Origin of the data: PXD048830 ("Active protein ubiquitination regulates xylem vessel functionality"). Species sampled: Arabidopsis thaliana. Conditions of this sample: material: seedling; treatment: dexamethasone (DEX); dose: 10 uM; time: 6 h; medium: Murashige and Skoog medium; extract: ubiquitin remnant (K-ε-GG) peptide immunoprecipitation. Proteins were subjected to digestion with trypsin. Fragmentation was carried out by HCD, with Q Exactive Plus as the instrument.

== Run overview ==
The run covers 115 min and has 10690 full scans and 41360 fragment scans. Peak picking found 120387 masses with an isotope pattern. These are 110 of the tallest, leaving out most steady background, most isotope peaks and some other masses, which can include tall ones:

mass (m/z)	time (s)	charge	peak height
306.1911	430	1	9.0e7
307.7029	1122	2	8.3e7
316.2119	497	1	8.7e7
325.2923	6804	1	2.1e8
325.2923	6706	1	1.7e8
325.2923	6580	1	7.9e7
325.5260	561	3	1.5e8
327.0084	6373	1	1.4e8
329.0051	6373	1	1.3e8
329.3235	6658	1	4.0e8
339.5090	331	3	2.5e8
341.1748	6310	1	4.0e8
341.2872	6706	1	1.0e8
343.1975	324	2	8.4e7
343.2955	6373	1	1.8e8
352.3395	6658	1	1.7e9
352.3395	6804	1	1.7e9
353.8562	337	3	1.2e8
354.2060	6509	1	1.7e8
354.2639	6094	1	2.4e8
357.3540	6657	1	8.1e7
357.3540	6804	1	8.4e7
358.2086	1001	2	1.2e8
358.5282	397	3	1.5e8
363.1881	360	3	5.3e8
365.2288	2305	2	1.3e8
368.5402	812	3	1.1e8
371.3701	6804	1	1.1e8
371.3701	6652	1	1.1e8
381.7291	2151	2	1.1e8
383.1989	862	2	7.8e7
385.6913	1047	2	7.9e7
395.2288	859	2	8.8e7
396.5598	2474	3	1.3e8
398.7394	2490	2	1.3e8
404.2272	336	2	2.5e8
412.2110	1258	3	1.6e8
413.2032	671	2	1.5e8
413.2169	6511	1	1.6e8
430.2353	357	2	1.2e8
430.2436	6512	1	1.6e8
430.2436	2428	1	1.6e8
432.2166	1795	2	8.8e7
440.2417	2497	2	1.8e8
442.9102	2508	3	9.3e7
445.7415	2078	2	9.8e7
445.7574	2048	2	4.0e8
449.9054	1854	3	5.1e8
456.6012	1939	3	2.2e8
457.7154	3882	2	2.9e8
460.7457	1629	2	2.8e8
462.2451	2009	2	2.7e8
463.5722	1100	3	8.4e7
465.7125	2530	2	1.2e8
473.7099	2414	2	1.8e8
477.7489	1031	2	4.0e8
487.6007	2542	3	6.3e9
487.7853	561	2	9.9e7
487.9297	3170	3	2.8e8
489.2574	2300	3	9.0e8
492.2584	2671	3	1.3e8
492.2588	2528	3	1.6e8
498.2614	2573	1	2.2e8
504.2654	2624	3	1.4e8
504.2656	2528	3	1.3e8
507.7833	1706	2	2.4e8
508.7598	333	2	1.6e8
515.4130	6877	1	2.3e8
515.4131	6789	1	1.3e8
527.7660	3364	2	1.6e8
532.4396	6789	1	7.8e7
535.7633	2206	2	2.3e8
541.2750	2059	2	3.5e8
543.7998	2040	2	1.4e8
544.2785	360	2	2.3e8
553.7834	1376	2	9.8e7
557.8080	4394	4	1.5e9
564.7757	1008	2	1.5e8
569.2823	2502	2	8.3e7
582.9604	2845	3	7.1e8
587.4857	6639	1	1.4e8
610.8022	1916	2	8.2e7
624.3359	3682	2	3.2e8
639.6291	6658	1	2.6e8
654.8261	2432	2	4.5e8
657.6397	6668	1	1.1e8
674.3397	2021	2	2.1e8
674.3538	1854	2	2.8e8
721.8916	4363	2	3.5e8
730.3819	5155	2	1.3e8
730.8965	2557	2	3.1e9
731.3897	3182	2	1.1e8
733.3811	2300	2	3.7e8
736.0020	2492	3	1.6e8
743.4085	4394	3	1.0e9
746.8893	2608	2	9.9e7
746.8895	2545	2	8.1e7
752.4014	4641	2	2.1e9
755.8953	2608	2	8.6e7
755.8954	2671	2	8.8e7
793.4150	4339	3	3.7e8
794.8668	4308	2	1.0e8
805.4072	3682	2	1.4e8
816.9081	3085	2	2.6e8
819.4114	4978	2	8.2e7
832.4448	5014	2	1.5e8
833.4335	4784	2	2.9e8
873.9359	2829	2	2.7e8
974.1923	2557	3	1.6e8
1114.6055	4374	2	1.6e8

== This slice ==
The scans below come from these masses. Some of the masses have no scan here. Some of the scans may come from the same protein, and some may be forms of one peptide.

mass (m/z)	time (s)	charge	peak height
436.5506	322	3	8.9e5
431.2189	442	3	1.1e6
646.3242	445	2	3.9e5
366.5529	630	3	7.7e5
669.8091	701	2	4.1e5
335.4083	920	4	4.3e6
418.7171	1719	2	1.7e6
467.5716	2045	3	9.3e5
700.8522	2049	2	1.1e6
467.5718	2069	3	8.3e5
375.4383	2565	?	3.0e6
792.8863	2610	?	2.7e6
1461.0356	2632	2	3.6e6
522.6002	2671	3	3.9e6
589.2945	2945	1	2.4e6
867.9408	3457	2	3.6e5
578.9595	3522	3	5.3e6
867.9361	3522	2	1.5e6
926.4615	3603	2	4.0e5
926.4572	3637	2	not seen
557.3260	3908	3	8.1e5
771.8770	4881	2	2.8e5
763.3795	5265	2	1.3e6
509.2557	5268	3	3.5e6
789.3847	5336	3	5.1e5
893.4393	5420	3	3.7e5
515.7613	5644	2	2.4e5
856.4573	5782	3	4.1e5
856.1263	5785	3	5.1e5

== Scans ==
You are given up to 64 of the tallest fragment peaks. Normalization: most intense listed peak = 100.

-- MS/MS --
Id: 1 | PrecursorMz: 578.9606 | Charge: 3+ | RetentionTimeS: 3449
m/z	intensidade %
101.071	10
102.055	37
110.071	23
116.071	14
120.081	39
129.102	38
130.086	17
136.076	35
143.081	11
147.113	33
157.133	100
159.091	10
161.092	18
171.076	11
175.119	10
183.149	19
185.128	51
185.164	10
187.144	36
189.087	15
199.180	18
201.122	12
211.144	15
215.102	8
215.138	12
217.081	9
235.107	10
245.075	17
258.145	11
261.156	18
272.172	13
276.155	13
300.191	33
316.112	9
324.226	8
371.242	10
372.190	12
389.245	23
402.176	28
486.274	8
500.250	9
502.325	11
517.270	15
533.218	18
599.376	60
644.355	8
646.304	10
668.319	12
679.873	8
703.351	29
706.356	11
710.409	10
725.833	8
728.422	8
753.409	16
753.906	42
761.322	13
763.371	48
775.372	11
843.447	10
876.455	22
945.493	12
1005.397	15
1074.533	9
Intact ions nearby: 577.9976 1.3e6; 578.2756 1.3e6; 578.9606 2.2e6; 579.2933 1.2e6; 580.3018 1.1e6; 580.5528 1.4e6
First choice: STAEDIK[GG]IGGYDVPR 99%
Source protein: Cytochrome P450 81F4 (CYP81F4, Q9SZU1)
Ions assigned:
  175.119 y1
  272.172 y2
  371.242 y3
  486.274 y4
  706.356 y6
  763.371 y7
  876.455 y8
  189.087 b2
  171.076 b2-H2O
  161.092 a2
  102.055 E immonium
  136.076 Y immonium

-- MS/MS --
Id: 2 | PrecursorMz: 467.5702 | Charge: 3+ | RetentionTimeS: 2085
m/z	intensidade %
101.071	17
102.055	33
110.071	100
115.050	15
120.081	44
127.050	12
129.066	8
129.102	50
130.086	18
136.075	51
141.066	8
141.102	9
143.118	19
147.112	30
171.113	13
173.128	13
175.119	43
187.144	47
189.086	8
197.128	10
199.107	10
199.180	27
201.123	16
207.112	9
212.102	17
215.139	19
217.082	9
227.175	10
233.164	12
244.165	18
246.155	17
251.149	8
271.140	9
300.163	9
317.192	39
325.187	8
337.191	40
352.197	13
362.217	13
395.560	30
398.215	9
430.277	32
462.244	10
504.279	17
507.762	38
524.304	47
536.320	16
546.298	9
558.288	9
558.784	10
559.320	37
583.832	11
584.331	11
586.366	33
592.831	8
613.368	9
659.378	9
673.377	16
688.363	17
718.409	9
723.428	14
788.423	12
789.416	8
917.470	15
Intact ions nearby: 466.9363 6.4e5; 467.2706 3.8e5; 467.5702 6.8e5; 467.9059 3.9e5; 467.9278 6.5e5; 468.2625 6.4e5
First choice: GDLTPEELK[GG]ER 90%
Source protein: Hsp70-Hsp90 organizing protein 1 (HOP1, Q9LNB6) (or a close relative)
Ions assigned:
  175.119 y1
  546.298 y3
  659.378 y4
  788.423 y5
  917.470 y6
  507.762 y7++
  558.288 y8++
  102.055 E immonium

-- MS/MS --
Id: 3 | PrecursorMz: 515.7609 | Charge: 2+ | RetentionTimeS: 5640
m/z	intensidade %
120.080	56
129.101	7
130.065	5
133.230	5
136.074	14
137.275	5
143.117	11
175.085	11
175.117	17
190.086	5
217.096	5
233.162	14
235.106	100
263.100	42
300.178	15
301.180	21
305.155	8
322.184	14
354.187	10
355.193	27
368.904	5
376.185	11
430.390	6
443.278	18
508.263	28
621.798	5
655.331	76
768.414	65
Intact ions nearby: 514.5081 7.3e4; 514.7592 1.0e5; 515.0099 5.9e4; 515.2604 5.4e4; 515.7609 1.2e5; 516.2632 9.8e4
First choice: DFLFWFR 98%
Source protein: Phytochrome D (PHYD, P42497) (or a close relative)
Ions assigned:
  175.117 y1
  322.184 y2
  508.263 y3
  655.331 y4
  768.414 y5
  263.100 b2
  376.185 b3
  305.155 y2-NH3
  235.106 a2
  120.080 F immonium

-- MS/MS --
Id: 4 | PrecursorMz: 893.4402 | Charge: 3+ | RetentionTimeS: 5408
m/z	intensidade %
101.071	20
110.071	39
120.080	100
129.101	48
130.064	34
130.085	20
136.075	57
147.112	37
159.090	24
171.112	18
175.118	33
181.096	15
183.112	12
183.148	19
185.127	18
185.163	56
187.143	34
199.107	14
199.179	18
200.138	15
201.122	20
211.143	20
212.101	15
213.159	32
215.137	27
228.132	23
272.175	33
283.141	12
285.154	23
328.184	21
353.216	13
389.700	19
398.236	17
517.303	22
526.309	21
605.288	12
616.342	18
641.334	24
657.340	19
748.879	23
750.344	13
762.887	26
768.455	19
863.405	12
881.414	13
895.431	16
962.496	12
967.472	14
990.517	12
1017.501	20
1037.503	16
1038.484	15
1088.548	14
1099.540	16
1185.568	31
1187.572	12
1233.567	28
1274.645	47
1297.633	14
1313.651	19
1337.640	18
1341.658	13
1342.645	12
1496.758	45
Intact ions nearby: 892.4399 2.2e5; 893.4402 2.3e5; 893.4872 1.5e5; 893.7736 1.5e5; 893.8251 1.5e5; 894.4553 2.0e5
First choice: VLDFMLGWHLEPTTSGDYPQIMK 90%
Source protein: Beta-glucosidase 21 (BGLU21, Q9C525)
Ions assigned:
  147.112 y1
  616.342 y5
  1038.484 y9
  1337.640 y12
  1233.567 y21++
  213.159 b2
  328.184 b3
  1099.540 b9
  1341.658 b11
  129.101 y1-H2O
  130.085 y1-NH3
  185.163 a2
  101.071 Q immonium
  110.071 H immonium
  120.080 F immonium
  136.075 Y immonium
  159.090 W immonium

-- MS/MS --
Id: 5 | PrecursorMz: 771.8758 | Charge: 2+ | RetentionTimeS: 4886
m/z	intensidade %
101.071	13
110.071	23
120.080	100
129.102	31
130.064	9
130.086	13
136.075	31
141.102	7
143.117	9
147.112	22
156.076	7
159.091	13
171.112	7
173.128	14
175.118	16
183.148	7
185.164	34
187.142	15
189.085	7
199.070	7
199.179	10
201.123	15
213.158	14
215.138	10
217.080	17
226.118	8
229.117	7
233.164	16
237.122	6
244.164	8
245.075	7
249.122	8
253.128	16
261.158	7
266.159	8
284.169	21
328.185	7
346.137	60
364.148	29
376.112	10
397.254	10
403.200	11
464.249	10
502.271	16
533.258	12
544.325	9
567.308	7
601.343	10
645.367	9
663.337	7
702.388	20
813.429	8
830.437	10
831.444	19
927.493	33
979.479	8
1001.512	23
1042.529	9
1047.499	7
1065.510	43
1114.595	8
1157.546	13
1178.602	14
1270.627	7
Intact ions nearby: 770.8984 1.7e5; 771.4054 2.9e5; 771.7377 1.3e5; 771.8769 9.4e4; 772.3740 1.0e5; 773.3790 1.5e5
First choice: DTFISM[Oxidation]WTFLHK isolated at M+1 99%
Source protein: Cytosolic sulfotransferase 16 (SOT16, Q9C9D0) (or a close relative)
Ions assigned:
  147.112 y1
  284.169 y2
  397.254 y3
  544.325 y4
  645.367 y5
  831.444 y6
  1065.510 y8
  533.258 y8++
  1178.602 y9
  663.337 y10++
  217.080 b2
  364.148 b3
  129.102 y1-H2O
  130.086 y1-NH3
  266.159 y2-H2O
  813.429 y6-H2O
  1001.512 y8-CH4SO
  1047.499 y8-H2O
  1114.595 y9-CH4SO
  199.070 b2-H2O
  346.137 b3-H2O
  189.085 a2
  173.128 internal IS-CO
  201.123 internal IS
  233.164 internal FI-CO
  249.122 internal TF
  261.158 internal FI
  110.071 H immonium
  120.080 F immonium
  159.091 W immonium

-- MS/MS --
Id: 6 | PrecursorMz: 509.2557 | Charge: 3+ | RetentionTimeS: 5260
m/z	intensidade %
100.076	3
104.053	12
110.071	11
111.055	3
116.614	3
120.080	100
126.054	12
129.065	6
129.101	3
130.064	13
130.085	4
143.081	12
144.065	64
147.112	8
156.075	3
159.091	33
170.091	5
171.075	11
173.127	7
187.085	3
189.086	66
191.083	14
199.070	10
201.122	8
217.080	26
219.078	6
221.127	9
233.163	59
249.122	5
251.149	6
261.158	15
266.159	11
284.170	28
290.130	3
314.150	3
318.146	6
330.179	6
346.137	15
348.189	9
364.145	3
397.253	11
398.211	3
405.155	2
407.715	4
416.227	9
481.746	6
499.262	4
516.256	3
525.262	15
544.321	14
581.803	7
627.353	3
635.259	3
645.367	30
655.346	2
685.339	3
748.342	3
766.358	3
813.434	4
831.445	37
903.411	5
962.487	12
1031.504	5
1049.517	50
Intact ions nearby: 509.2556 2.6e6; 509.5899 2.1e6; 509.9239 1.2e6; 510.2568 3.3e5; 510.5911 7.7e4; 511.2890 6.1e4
First choice: DTFISMWTFLHK 99%
Source protein: Cytosolic sulfotransferase 16 (SOT16, Q9C9D0) (or a close relative)
Ions assigned:
  147.112 y1
  284.170 y2
  397.253 y3
  544.321 y4
  645.367 y5
  831.445 y6
  416.227 y6++
  962.487 y7
  481.746 y7++
  1049.517 y8
  525.262 y8++
  581.803 y9++
  217.080 b2
  364.145 b3
  129.101 y1-H2O
  130.085 y1-NH3
  266.159 y2-H2O
  627.353 y5-H2O
  813.434 y6-H2O
  407.715 y6-NH3++
  1031.504 y8-H2O
  516.256 y8-H2O++
  199.070 b2-H2O
  346.137 b3-H2O
  189.086 a2
  173.127 internal IS-CO
  191.083 internal SM-CO
  201.122 internal IS
  219.078 internal SM
  221.127 internal TF-CO
  233.163 internal FI-CO
  249.122 internal TF
  251.149 internal LH
  261.158 internal FI
  330.179 internal FIS-H2O
  348.189 internal FIS
  405.155 internal SMW
  499.262 internal TFLH
  104.053 M immonium
  110.071 H immonium
  120.080 F immonium
  159.091 W immonium

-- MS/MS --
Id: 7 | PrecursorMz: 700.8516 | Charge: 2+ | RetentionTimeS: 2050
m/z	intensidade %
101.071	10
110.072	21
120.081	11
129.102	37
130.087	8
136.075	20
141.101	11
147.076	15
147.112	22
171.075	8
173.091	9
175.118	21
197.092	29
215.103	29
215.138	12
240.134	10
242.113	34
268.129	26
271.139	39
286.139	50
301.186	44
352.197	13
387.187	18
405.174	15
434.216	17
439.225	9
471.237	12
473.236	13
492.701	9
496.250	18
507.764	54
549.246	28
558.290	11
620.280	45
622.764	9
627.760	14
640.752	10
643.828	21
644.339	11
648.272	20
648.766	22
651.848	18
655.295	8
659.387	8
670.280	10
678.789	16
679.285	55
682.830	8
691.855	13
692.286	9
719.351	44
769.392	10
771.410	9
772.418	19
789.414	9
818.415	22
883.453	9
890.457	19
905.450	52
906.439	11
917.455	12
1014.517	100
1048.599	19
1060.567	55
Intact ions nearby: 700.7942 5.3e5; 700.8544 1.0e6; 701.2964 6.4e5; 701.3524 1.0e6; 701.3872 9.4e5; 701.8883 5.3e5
Same neutral mass as scan 2, in a different charge state. The peaks in common include that scan's y1, y4, y6, y7++ and y8++.
First choice: GDLTPEELK[GG]ER 90%
Source protein: Hsp70-Hsp90 organizing protein 1 (HOP1, Q9LNB6) (or a close relative)
Ions assigned:
  175.118 y1
  659.387 y4
  917.455 y6
  1014.517 y7
  507.764 y7++
  558.290 y8++
  286.139 b3
  387.187 b4
  268.129 b3-H2O
  691.855 precursor-H2O++

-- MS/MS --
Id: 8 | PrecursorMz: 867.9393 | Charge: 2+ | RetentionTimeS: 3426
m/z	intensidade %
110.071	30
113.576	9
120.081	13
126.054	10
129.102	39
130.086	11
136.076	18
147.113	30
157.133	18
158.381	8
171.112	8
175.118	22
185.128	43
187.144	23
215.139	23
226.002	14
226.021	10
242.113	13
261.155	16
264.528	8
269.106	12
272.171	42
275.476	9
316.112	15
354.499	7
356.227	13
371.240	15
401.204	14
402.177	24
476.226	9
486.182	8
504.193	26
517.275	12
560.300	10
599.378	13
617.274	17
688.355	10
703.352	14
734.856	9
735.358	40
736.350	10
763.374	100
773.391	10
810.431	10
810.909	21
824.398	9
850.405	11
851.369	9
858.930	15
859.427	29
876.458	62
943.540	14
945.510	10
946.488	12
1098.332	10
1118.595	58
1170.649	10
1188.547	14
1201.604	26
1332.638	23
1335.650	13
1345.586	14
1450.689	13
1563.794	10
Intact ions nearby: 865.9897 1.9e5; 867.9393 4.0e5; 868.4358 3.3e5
The same neutral mass as scan 1, in a different charge state and at about the same time. Recurring here: scan 1's y1, y2, y3, y7 and y8.
First choice: STAEDIK[GG]IGGYDVPR 99%
Source protein: Cytochrome P450 81F4 (CYP81F4, Q9SZU1)
Ions assigned:
  175.118 y1
  272.171 y2
  371.240 y3
  763.374 y7
  876.458 y8
  1118.595 y9
  504.193 b5
  617.274 b6
  859.427 b7
  242.113 b3-H2O
  486.182 b5-H2O
  858.930 precursor-H2O++
  316.112 internal AED
  136.076 Y immonium

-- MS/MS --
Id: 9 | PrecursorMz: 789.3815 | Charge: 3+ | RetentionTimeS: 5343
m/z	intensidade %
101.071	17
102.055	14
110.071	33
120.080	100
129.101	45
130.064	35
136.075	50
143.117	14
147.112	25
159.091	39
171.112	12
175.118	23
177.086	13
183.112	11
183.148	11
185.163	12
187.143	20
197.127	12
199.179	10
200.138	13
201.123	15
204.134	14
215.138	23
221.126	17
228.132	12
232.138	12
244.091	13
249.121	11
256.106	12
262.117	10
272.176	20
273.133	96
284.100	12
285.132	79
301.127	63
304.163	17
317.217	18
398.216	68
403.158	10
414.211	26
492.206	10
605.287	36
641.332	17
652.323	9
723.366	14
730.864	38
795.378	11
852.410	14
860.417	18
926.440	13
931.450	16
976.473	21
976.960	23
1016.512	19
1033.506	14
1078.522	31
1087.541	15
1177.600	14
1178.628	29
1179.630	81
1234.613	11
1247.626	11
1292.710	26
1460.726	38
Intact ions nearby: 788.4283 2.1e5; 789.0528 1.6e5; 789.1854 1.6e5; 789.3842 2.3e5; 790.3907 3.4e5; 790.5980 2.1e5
First choice: NWITFN[Deamidated]EPWVFAHAGYDLGK 70%; NWITFNEPWVFAHAGYDLGK isolated at M+1 5%
Either deamidation, or the instrument picked a heavier isotope.
Source protein: Beta-glucosidase 21 (BGLU21, Q9C525), if the peptide is right
Ions assigned (top candidate):
  147.112 y1
  204.134 y2
  317.217 y3
  652.323 y6
  723.366 y7
  860.417 y8
  931.450 y9
  1078.522 y10
  1177.600 y11
  1460.726 y13
  730.864 y13++
  795.378 y14++
  926.440 y16++
  976.960 y17++
  1033.506 y18++
  301.127 b2
  414.211 b3
  129.101 y1-H2O
  284.100 b2-NH3
  273.133 a2
  143.117 internal LG-CO
  171.112 internal LG
  187.143 internal IT-CO
  197.127 internal IT-H2O
  215.138 internal IT
  221.126 internal TF-CO
  249.121 internal TF
  102.055 E immonium
  110.071 H immonium
  120.080 F immonium
  136.075 Y immonium
  159.091 W immonium

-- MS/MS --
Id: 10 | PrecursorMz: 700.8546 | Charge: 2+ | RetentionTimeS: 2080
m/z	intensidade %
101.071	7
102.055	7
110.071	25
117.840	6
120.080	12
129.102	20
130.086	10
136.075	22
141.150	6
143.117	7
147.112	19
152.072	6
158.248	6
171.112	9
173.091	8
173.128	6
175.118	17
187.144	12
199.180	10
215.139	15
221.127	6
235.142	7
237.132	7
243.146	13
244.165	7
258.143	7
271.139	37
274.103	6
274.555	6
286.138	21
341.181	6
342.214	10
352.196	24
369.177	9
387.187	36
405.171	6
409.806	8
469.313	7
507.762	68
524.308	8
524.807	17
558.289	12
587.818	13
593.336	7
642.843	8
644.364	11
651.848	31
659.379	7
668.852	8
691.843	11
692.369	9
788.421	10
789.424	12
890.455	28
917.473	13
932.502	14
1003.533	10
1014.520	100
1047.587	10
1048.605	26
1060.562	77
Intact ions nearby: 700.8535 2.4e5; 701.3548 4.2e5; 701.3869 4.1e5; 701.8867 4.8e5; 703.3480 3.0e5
Same neutral mass as scan 2, in a different charge state and at about the same time. The peaks in common include that scan's y1, y4, y5, y6, y7++ and y8++.
First choice: GDLTPEELK[GG]ER 99%
Source protein: Hsp70-Hsp90 organizing protein 1 (HOP1, Q9LNB6) (or a close relative)
Ions assigned:
  175.118 y1
  659.379 y4
  788.421 y5
  917.473 y6
  1014.520 y7
  507.762 y7++
  558.289 y8++
  286.138 b3
  387.187 b4
  369.177 b4-H2O
  258.143 a3
  691.843 precursor-H2O++
  102.055 E immonium

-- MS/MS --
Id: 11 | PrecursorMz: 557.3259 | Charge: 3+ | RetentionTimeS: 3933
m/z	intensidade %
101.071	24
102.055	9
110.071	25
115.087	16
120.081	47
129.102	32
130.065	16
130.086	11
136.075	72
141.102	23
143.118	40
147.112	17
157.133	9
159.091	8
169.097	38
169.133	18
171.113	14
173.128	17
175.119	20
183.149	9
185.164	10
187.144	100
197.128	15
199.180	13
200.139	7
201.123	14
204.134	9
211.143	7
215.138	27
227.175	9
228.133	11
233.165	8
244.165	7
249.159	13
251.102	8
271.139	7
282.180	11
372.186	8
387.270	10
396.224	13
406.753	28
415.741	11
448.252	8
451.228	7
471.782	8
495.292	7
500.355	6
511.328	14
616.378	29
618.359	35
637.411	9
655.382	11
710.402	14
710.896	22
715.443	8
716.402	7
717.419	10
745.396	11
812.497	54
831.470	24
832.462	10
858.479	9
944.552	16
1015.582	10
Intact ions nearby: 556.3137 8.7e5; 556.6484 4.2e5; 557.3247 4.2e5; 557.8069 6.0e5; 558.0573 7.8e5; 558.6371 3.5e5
First choice: LYK[GG]EPIPVTQLVR 99%
Source protein: Proteasome subunit alpha type-2-B (PAB2, Q8L4A7) (or a close relative)
Ions assigned:
  175.119 y1
  387.270 y3
  616.378 y5
  715.443 y6
  812.497 y7
  406.753 y7++
  745.396 b5
  858.479 b6
  249.159 a2
  101.071 Q immonium
  102.055 E immonium
  136.075 Y immonium

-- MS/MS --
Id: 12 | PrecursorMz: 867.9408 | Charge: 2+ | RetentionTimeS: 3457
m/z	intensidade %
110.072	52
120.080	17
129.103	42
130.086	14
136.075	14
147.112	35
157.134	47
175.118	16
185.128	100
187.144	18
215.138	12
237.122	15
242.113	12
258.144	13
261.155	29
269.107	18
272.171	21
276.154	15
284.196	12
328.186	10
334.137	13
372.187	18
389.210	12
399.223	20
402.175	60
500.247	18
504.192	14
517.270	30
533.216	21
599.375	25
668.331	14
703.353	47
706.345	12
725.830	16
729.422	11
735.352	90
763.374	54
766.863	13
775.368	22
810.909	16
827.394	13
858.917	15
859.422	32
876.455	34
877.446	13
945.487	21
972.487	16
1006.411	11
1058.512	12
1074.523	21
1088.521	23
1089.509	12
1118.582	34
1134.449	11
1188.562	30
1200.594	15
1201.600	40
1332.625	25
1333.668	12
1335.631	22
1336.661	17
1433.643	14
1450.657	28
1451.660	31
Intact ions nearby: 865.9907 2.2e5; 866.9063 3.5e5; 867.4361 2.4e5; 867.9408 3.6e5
The same precursor as scan 8. Recurring here: that scan's b5, b7, y1, y2, y7, y8 and y9.
First choice: STAEDIK[GG]IGGYDVPR 99%
Source protein: Cytochrome P450 81F4 (CYP81F4, Q9SZU1)
Ions assigned:
  175.118 y1
  272.171 y2
  706.345 y6
  763.374 y7
  876.455 y8
  1118.582 y9
  504.192 b5
  859.422 b7
  972.487 b8
  242.113 b3-H2O
  858.917 precursor-H2O++
  136.075 Y immonium

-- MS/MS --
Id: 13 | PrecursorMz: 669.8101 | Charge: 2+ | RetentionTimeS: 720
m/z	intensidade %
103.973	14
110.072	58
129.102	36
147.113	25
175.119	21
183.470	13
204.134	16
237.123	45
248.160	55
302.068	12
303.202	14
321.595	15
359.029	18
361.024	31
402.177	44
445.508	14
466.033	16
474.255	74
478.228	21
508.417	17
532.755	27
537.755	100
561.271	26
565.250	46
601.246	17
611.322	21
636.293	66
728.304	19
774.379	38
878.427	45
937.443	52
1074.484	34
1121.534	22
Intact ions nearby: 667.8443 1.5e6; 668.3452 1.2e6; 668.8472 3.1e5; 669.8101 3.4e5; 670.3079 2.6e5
First choice: TYHYYHPETK 99%
Source protein: Aspartate aminotransferase, mitochondrial (ASP1, P46643)
Ions assigned:
  147.113 y1
  248.160 y2
  474.255 y4
  611.322 y5
  774.379 y6
  937.443 y7
  537.755 y8++
  402.177 b3
  728.304 b5
  129.102 y1-H2O
  237.123 a2
  110.072 H immonium

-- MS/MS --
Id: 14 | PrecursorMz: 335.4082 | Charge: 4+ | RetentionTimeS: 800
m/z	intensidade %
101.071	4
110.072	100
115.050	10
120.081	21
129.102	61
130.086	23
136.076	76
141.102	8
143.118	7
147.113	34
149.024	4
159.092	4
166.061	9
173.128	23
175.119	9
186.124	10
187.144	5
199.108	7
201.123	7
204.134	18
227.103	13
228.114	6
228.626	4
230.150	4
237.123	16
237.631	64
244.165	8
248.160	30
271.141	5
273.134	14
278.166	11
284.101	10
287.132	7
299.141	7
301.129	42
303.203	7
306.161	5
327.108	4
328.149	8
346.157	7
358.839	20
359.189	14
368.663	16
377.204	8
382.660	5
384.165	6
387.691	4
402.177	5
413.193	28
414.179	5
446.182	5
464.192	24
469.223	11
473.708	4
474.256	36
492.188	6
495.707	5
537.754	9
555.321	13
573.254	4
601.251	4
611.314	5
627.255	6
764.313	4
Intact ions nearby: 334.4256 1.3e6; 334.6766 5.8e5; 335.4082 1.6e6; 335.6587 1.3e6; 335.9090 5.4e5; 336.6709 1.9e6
Same neutral mass as scan 13, at another charge. Recurring here: that scan's b3, y1, y2, y4, y5 and y8++.
First choice: TYHYYHPETK 99%
Source protein: Aspartate aminotransferase, mitochondrial (ASP1, P46643)
Ions assigned:
  147.113 y1
  248.160 y2
  377.204 y3
  474.256 y4
  237.631 y4++
  611.314 y5
  306.161 y5++
  387.691 y6++
  469.223 y7++
  537.754 y8++
  358.839 y8+++
  413.193 y9+++
  402.177 b3
  129.102 y1-H2O
  130.086 y1-NH3
  230.150 y2-H2O
  359.189 y3-H2O
  228.626 y4-H2O++
  384.165 b3-H2O
  237.123 a2
  199.108 internal PE-CO
  227.103 internal PE
  273.134 internal YH-CO
  301.129 internal YH
  328.149 internal PET
  464.192 internal YHY
  601.251 internal HYYH
  627.255 internal YHYY
  110.072 H immonium
  136.076 Y immonium

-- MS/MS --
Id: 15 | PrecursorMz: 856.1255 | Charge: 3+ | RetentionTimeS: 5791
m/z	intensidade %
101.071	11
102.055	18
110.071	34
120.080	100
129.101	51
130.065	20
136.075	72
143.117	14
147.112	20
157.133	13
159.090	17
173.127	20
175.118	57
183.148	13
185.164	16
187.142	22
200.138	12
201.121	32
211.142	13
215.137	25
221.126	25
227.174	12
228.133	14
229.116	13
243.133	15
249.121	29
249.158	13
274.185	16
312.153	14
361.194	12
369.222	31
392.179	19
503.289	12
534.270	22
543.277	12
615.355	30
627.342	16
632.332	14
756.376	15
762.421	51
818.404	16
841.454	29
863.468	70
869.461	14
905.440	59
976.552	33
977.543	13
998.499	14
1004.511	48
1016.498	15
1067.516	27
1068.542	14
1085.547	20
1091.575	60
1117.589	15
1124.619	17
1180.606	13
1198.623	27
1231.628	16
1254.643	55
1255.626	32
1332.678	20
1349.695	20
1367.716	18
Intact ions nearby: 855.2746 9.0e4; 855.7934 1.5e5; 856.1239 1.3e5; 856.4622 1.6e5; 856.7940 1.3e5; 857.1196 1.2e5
First choice: VGK[GG]EVELESILYDLTFNNIVR isolated at M+1 99%
Source protein: Cytochrome P450 81F4 (CYP81F4, Q9SZU1)
Ions assigned:
  175.118 y1
  274.185 y2
  615.355 y5
  762.421 y6
  863.468 y7
  976.552 y8
  1091.575 y9
  1254.643 y10
  1367.716 y11
  627.342 b5
  756.376 b6
  869.461 b7
  998.499 b8
  1085.547 b9
  543.277 b9++
  1198.623 b10
  1349.695 y11-H2O
  1067.516 b9-H2O
  534.270 b9-H2O++
  1180.606 b10-H2O
  129.101 a2
  173.127 internal SI-CO
  187.142 internal LT-CO
  200.138 internal NI-CO
  201.121 internal SI
  215.137 internal LT
  221.126 internal TF-CO
  227.174 internal IL
  228.133 internal NI
  229.116 internal EV
  243.133 internal EL
  249.121 internal TF
  392.179 internal LYD
  102.055 E immonium
  120.080 F immonium
  136.075 Y immonium

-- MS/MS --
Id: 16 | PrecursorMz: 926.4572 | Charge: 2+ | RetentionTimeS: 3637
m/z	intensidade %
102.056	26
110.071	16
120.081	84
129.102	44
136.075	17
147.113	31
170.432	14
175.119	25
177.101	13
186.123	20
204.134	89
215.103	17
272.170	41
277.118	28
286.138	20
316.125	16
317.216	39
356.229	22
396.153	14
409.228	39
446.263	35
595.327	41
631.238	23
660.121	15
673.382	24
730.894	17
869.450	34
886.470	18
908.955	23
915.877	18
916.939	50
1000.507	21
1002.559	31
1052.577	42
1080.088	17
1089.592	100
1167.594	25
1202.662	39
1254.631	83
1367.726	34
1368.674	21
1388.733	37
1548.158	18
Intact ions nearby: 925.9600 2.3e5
First choice: EGFEGEISSK[GG]NIEIGK isolated at M+1 99%
Source protein: Proteasome subunit alpha type-2-B (PAB2, Q8L4A7) (or a close relative)
Ions assigned:
  147.113 y1
  204.134 y2
  317.216 y3
  446.263 y4
  673.382 y6
  1002.559 y8
  1089.592 y9
  1202.662 y10
  1388.733 y12
  129.102 y1-H2O
  186.123 y2-H2O
  316.125 b3-H2O
  631.238 b6-H2O
  102.056 a1
  916.939 precursor-H2O++
  277.118 internal FE
  120.081 F immonium

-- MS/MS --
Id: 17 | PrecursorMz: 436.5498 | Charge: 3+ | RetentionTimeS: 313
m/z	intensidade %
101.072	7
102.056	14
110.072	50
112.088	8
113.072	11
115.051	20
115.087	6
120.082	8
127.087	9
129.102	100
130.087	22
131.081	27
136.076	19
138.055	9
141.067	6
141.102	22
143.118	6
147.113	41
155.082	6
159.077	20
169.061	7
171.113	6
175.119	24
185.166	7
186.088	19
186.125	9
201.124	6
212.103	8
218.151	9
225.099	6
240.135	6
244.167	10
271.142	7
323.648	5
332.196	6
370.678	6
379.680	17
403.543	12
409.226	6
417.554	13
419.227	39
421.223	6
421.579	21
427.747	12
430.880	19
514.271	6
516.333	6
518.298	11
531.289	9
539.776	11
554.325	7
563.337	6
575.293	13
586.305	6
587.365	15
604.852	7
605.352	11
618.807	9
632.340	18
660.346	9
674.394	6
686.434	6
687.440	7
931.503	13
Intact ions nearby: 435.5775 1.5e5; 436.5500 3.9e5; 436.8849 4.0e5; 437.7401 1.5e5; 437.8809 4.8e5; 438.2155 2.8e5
First choice: ASAM[Oxidation]GK[GG]NVSNAK 99%
Source protein: Proteasome subunit alpha type-2-B (PAB2, Q8L4A7) (or a close relative)
Ions assigned:
  147.113 y1
  218.151 y2
  332.196 y3
  419.227 y4
  518.298 y5
  632.340 y6
  931.503 y8
  539.776 y9++
  575.293 y10++
  618.807 y11++
  159.077 b2
  129.102 y1-H2O
  130.087 y1-NH3
  201.124 y2-NH3
  141.067 b2-H2O
  212.103 b3-H2O
  131.081 a2
  430.880 precursor-NH3+++

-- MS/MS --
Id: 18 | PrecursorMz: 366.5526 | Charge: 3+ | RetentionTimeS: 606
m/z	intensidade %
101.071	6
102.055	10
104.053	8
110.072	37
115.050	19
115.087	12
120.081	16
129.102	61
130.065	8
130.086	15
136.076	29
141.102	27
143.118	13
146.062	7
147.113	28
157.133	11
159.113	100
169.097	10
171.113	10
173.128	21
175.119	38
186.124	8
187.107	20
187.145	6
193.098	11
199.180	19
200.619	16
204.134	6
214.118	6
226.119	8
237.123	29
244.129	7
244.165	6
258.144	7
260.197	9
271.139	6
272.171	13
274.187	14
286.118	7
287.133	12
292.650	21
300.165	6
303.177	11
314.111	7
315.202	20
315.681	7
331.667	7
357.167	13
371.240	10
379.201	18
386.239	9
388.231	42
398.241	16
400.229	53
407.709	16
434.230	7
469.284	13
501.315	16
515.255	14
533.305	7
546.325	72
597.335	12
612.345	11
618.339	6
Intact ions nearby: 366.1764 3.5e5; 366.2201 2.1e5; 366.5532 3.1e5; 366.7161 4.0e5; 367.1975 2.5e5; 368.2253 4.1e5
First choice: KK[GG]PELNVR 60%; K[GG]KPELNVR 25%
Too few site-determining ions to place the modification firmly.
Source protein: TOM1-like protein 4 (TOL4, Q6NQK0)
Ions assigned (top candidate):
  175.119 y1
  274.187 y2
  388.231 y3
  501.315 y4
  315.681 y5++
  371.240 b2
  186.124 b2++
  597.335 b4
  612.345 y5-H2O
  102.055 E immonium

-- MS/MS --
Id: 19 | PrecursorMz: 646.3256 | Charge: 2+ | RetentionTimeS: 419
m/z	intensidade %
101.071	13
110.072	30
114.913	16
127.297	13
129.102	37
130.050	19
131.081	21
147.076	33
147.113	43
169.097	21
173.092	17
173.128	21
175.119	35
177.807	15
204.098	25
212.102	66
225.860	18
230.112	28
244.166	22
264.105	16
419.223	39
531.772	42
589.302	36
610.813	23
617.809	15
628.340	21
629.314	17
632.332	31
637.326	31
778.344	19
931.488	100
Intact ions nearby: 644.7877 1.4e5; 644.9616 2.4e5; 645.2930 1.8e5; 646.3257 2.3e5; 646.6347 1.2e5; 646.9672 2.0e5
Compared with scan 17, this peptide measures about 15.99 Da lighter. Recurring here: scan 17's y1, y4, y6 and y8. Moved by the same mass, divided by the ion's charge: that scan's y9++ to 531.772, y11++ to 610.813.
First choice: ASAMGK[GG]NVSNAK 99%
Source protein: Proteasome subunit alpha type-2-B (PAB2, Q8L4A7) (or a close relative)
Ions assigned:
  147.113 y1
  419.223 y4
  632.332 y6
  931.488 y8
  531.772 y9++
  610.813 y11++
  230.112 b3
  129.102 y1-H2O
  212.102 b3-H2O
  131.081 a2
  637.326 precursor-H2O++

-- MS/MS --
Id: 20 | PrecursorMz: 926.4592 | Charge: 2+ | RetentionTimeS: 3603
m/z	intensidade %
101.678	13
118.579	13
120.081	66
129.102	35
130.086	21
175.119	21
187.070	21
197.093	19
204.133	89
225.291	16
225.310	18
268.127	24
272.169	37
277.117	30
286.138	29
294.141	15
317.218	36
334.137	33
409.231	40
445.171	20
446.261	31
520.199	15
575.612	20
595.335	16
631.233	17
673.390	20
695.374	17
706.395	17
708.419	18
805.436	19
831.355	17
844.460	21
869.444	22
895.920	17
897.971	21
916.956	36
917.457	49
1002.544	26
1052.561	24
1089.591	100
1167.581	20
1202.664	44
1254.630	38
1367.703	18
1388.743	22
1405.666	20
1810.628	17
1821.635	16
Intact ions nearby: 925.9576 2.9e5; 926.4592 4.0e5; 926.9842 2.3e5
First choice: EGFEGEISSK[GG]NIEIGK isolated at M+1 99%
Source protein: Proteasome subunit alpha type-2-B (PAB2, Q8L4A7) (or a close relative)
Ions assigned:
  204.133 y2
  317.218 y3
  446.261 y4
  673.390 y6
  1002.544 y8
  1089.591 y9
  1202.664 y10
  1388.743 y12
  187.070 b2
  334.137 b3
  520.199 b5
  1405.666 b12
  129.102 y1-H2O
  130.086 y1-NH3
  445.171 b4-H2O
  631.233 b6-H2O
  831.355 b8-H2O
  916.956 precursor-H2O++
  917.457 precursor-NH3++
  277.117 internal FE
  120.081 F immonium

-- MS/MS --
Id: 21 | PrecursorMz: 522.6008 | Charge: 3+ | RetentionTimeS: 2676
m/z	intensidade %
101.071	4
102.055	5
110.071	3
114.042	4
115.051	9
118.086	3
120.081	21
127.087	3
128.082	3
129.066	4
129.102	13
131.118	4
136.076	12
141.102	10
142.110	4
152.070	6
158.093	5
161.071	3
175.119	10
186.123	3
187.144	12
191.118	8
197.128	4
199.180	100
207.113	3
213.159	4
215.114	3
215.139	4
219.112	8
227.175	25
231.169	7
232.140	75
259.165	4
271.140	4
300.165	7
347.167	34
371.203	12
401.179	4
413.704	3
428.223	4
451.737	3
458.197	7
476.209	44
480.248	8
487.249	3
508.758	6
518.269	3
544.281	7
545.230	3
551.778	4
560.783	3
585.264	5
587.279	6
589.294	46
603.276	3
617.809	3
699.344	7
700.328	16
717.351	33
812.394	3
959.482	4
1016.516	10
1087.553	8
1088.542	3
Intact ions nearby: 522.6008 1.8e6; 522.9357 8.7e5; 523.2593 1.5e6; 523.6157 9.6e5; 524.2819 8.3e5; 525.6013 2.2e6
First choice: none found

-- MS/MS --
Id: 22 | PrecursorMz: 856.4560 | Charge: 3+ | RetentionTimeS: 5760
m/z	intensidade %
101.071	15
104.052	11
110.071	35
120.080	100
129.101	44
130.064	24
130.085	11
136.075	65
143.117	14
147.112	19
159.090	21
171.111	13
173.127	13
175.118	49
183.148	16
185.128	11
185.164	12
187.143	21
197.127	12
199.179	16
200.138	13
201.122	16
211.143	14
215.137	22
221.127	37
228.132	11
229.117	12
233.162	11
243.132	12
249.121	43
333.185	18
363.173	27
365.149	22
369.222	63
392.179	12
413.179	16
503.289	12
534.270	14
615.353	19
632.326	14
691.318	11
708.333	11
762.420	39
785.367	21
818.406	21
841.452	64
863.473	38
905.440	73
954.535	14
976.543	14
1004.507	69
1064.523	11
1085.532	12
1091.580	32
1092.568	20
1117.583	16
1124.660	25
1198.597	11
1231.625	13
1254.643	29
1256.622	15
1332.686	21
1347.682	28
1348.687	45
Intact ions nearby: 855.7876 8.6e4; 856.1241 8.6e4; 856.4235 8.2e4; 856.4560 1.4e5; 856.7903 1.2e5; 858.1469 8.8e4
First choice: VGK[GG]EVELESILYDLTFNNIVR isolated at M+2 90%
Source protein: Cytochrome P450 81F4 (CYP81F4, Q9SZU1)
Ions assigned:
  175.118 y1
  615.353 y5
  762.420 y6
  863.473 y7
  976.543 y8
  1091.580 y9
  1254.643 y10
  1085.532 b9
  534.270 b9-H2O++
  129.101 a2
  392.179 internal LYD
  120.080 F immonium
  136.075 Y immonium

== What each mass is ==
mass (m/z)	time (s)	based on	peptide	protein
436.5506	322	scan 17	ASAM[Oxidation]GK[GG]NVSNAK	PAB2 (or a close relative)
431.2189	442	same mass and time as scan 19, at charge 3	ASAMGK[GG]NVSNAK	PAB2 (or a close relative)
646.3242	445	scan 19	ASAMGK[GG]NVSNAK	PAB2 (or a close relative)
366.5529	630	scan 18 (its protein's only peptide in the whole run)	KK[GG]PELNVR (site uncertain)	TOL4 (rests on one peptide)
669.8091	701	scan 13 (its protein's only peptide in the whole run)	TYHYYHPETK	ASP1 (rests on one peptide)
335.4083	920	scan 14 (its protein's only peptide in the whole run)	TYHYYHPETK	ASP1 (rests on one peptide)
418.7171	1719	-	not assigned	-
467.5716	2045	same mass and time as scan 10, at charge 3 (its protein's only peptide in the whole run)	GDLTPEELK[GG]ER	HOP1 (or a close relative) (rests on one peptide)
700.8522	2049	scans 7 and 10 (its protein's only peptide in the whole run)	GDLTPEELK[GG]ER	HOP1 (or a close relative) (rests on one peptide)
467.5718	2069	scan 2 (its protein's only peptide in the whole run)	GDLTPEELK[GG]ER	HOP1 (or a close relative) (rests on one peptide)
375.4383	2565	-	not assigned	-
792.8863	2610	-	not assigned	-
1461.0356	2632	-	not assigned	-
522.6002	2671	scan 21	not assigned	-
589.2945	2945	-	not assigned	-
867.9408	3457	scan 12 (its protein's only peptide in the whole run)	STAEDIK[GG]IGGYDVPR	CYP81F4 (rests on one peptide)
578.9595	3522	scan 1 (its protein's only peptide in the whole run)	STAEDIK[GG]IGGYDVPR	CYP81F4 (rests on one peptide)
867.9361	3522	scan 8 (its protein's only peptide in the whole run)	STAEDIK[GG]IGGYDVPR	CYP81F4 (rests on one peptide)
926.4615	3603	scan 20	EGFEGEISSK[GG]NIEIGK isolated at M+1	PAB2 (or a close relative)
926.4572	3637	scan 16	EGFEGEISSK[GG]NIEIGK isolated at M+1	PAB2 (or a close relative)
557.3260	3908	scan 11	LYK[GG]EPIPVTQLVR	PAB2 (or a close relative)
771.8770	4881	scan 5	DTFISM[Oxidation]WTFLHK isolated at M+1	SOT16 (or a close relative)
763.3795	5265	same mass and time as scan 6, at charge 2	DTFISMWTFLHK	SOT16 (or a close relative)
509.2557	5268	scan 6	DTFISMWTFLHK	SOT16 (or a close relative)
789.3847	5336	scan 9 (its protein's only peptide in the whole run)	NWITFN[Deamidated]EPWVFAHAGYDLGK (uncertain)	BGLU21, if the peptide is right (rests on one peptide)
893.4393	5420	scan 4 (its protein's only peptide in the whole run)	VLDFMLGWHLEPTTSGDYPQIMK	BGLU21 (rests on one peptide)
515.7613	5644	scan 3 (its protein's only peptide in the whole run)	DFLFWFR	PHYD (or a close relative) (rests on one peptide)
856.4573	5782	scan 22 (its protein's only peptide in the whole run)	VGK[GG]EVELESILYDLTFNNIVR isolated at M+2	CYP81F4 (rests on one peptide)
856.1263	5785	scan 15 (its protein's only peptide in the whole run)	VGK[GG]EVELESILYDLTFNNIVR isolated at M+1	CYP81F4 (rests on one peptide)

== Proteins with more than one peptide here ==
- Scans 1, 8, 12, 15 and 22: 2 peptides of Cytochrome P450 81F4 (CYP81F4, Q9SZU1). These scans cover residues 165-185 and 369-383 of its 501 residues.
- Scans 11, 16, 17, 19 and 20: 3 peptides of Proteasome subunit alpha type-2-B (PAB2, Q8L4A7). These scans cover residues 100-112, 160-171 and 197-212 of its 235 residues. Each could also come from a close relative.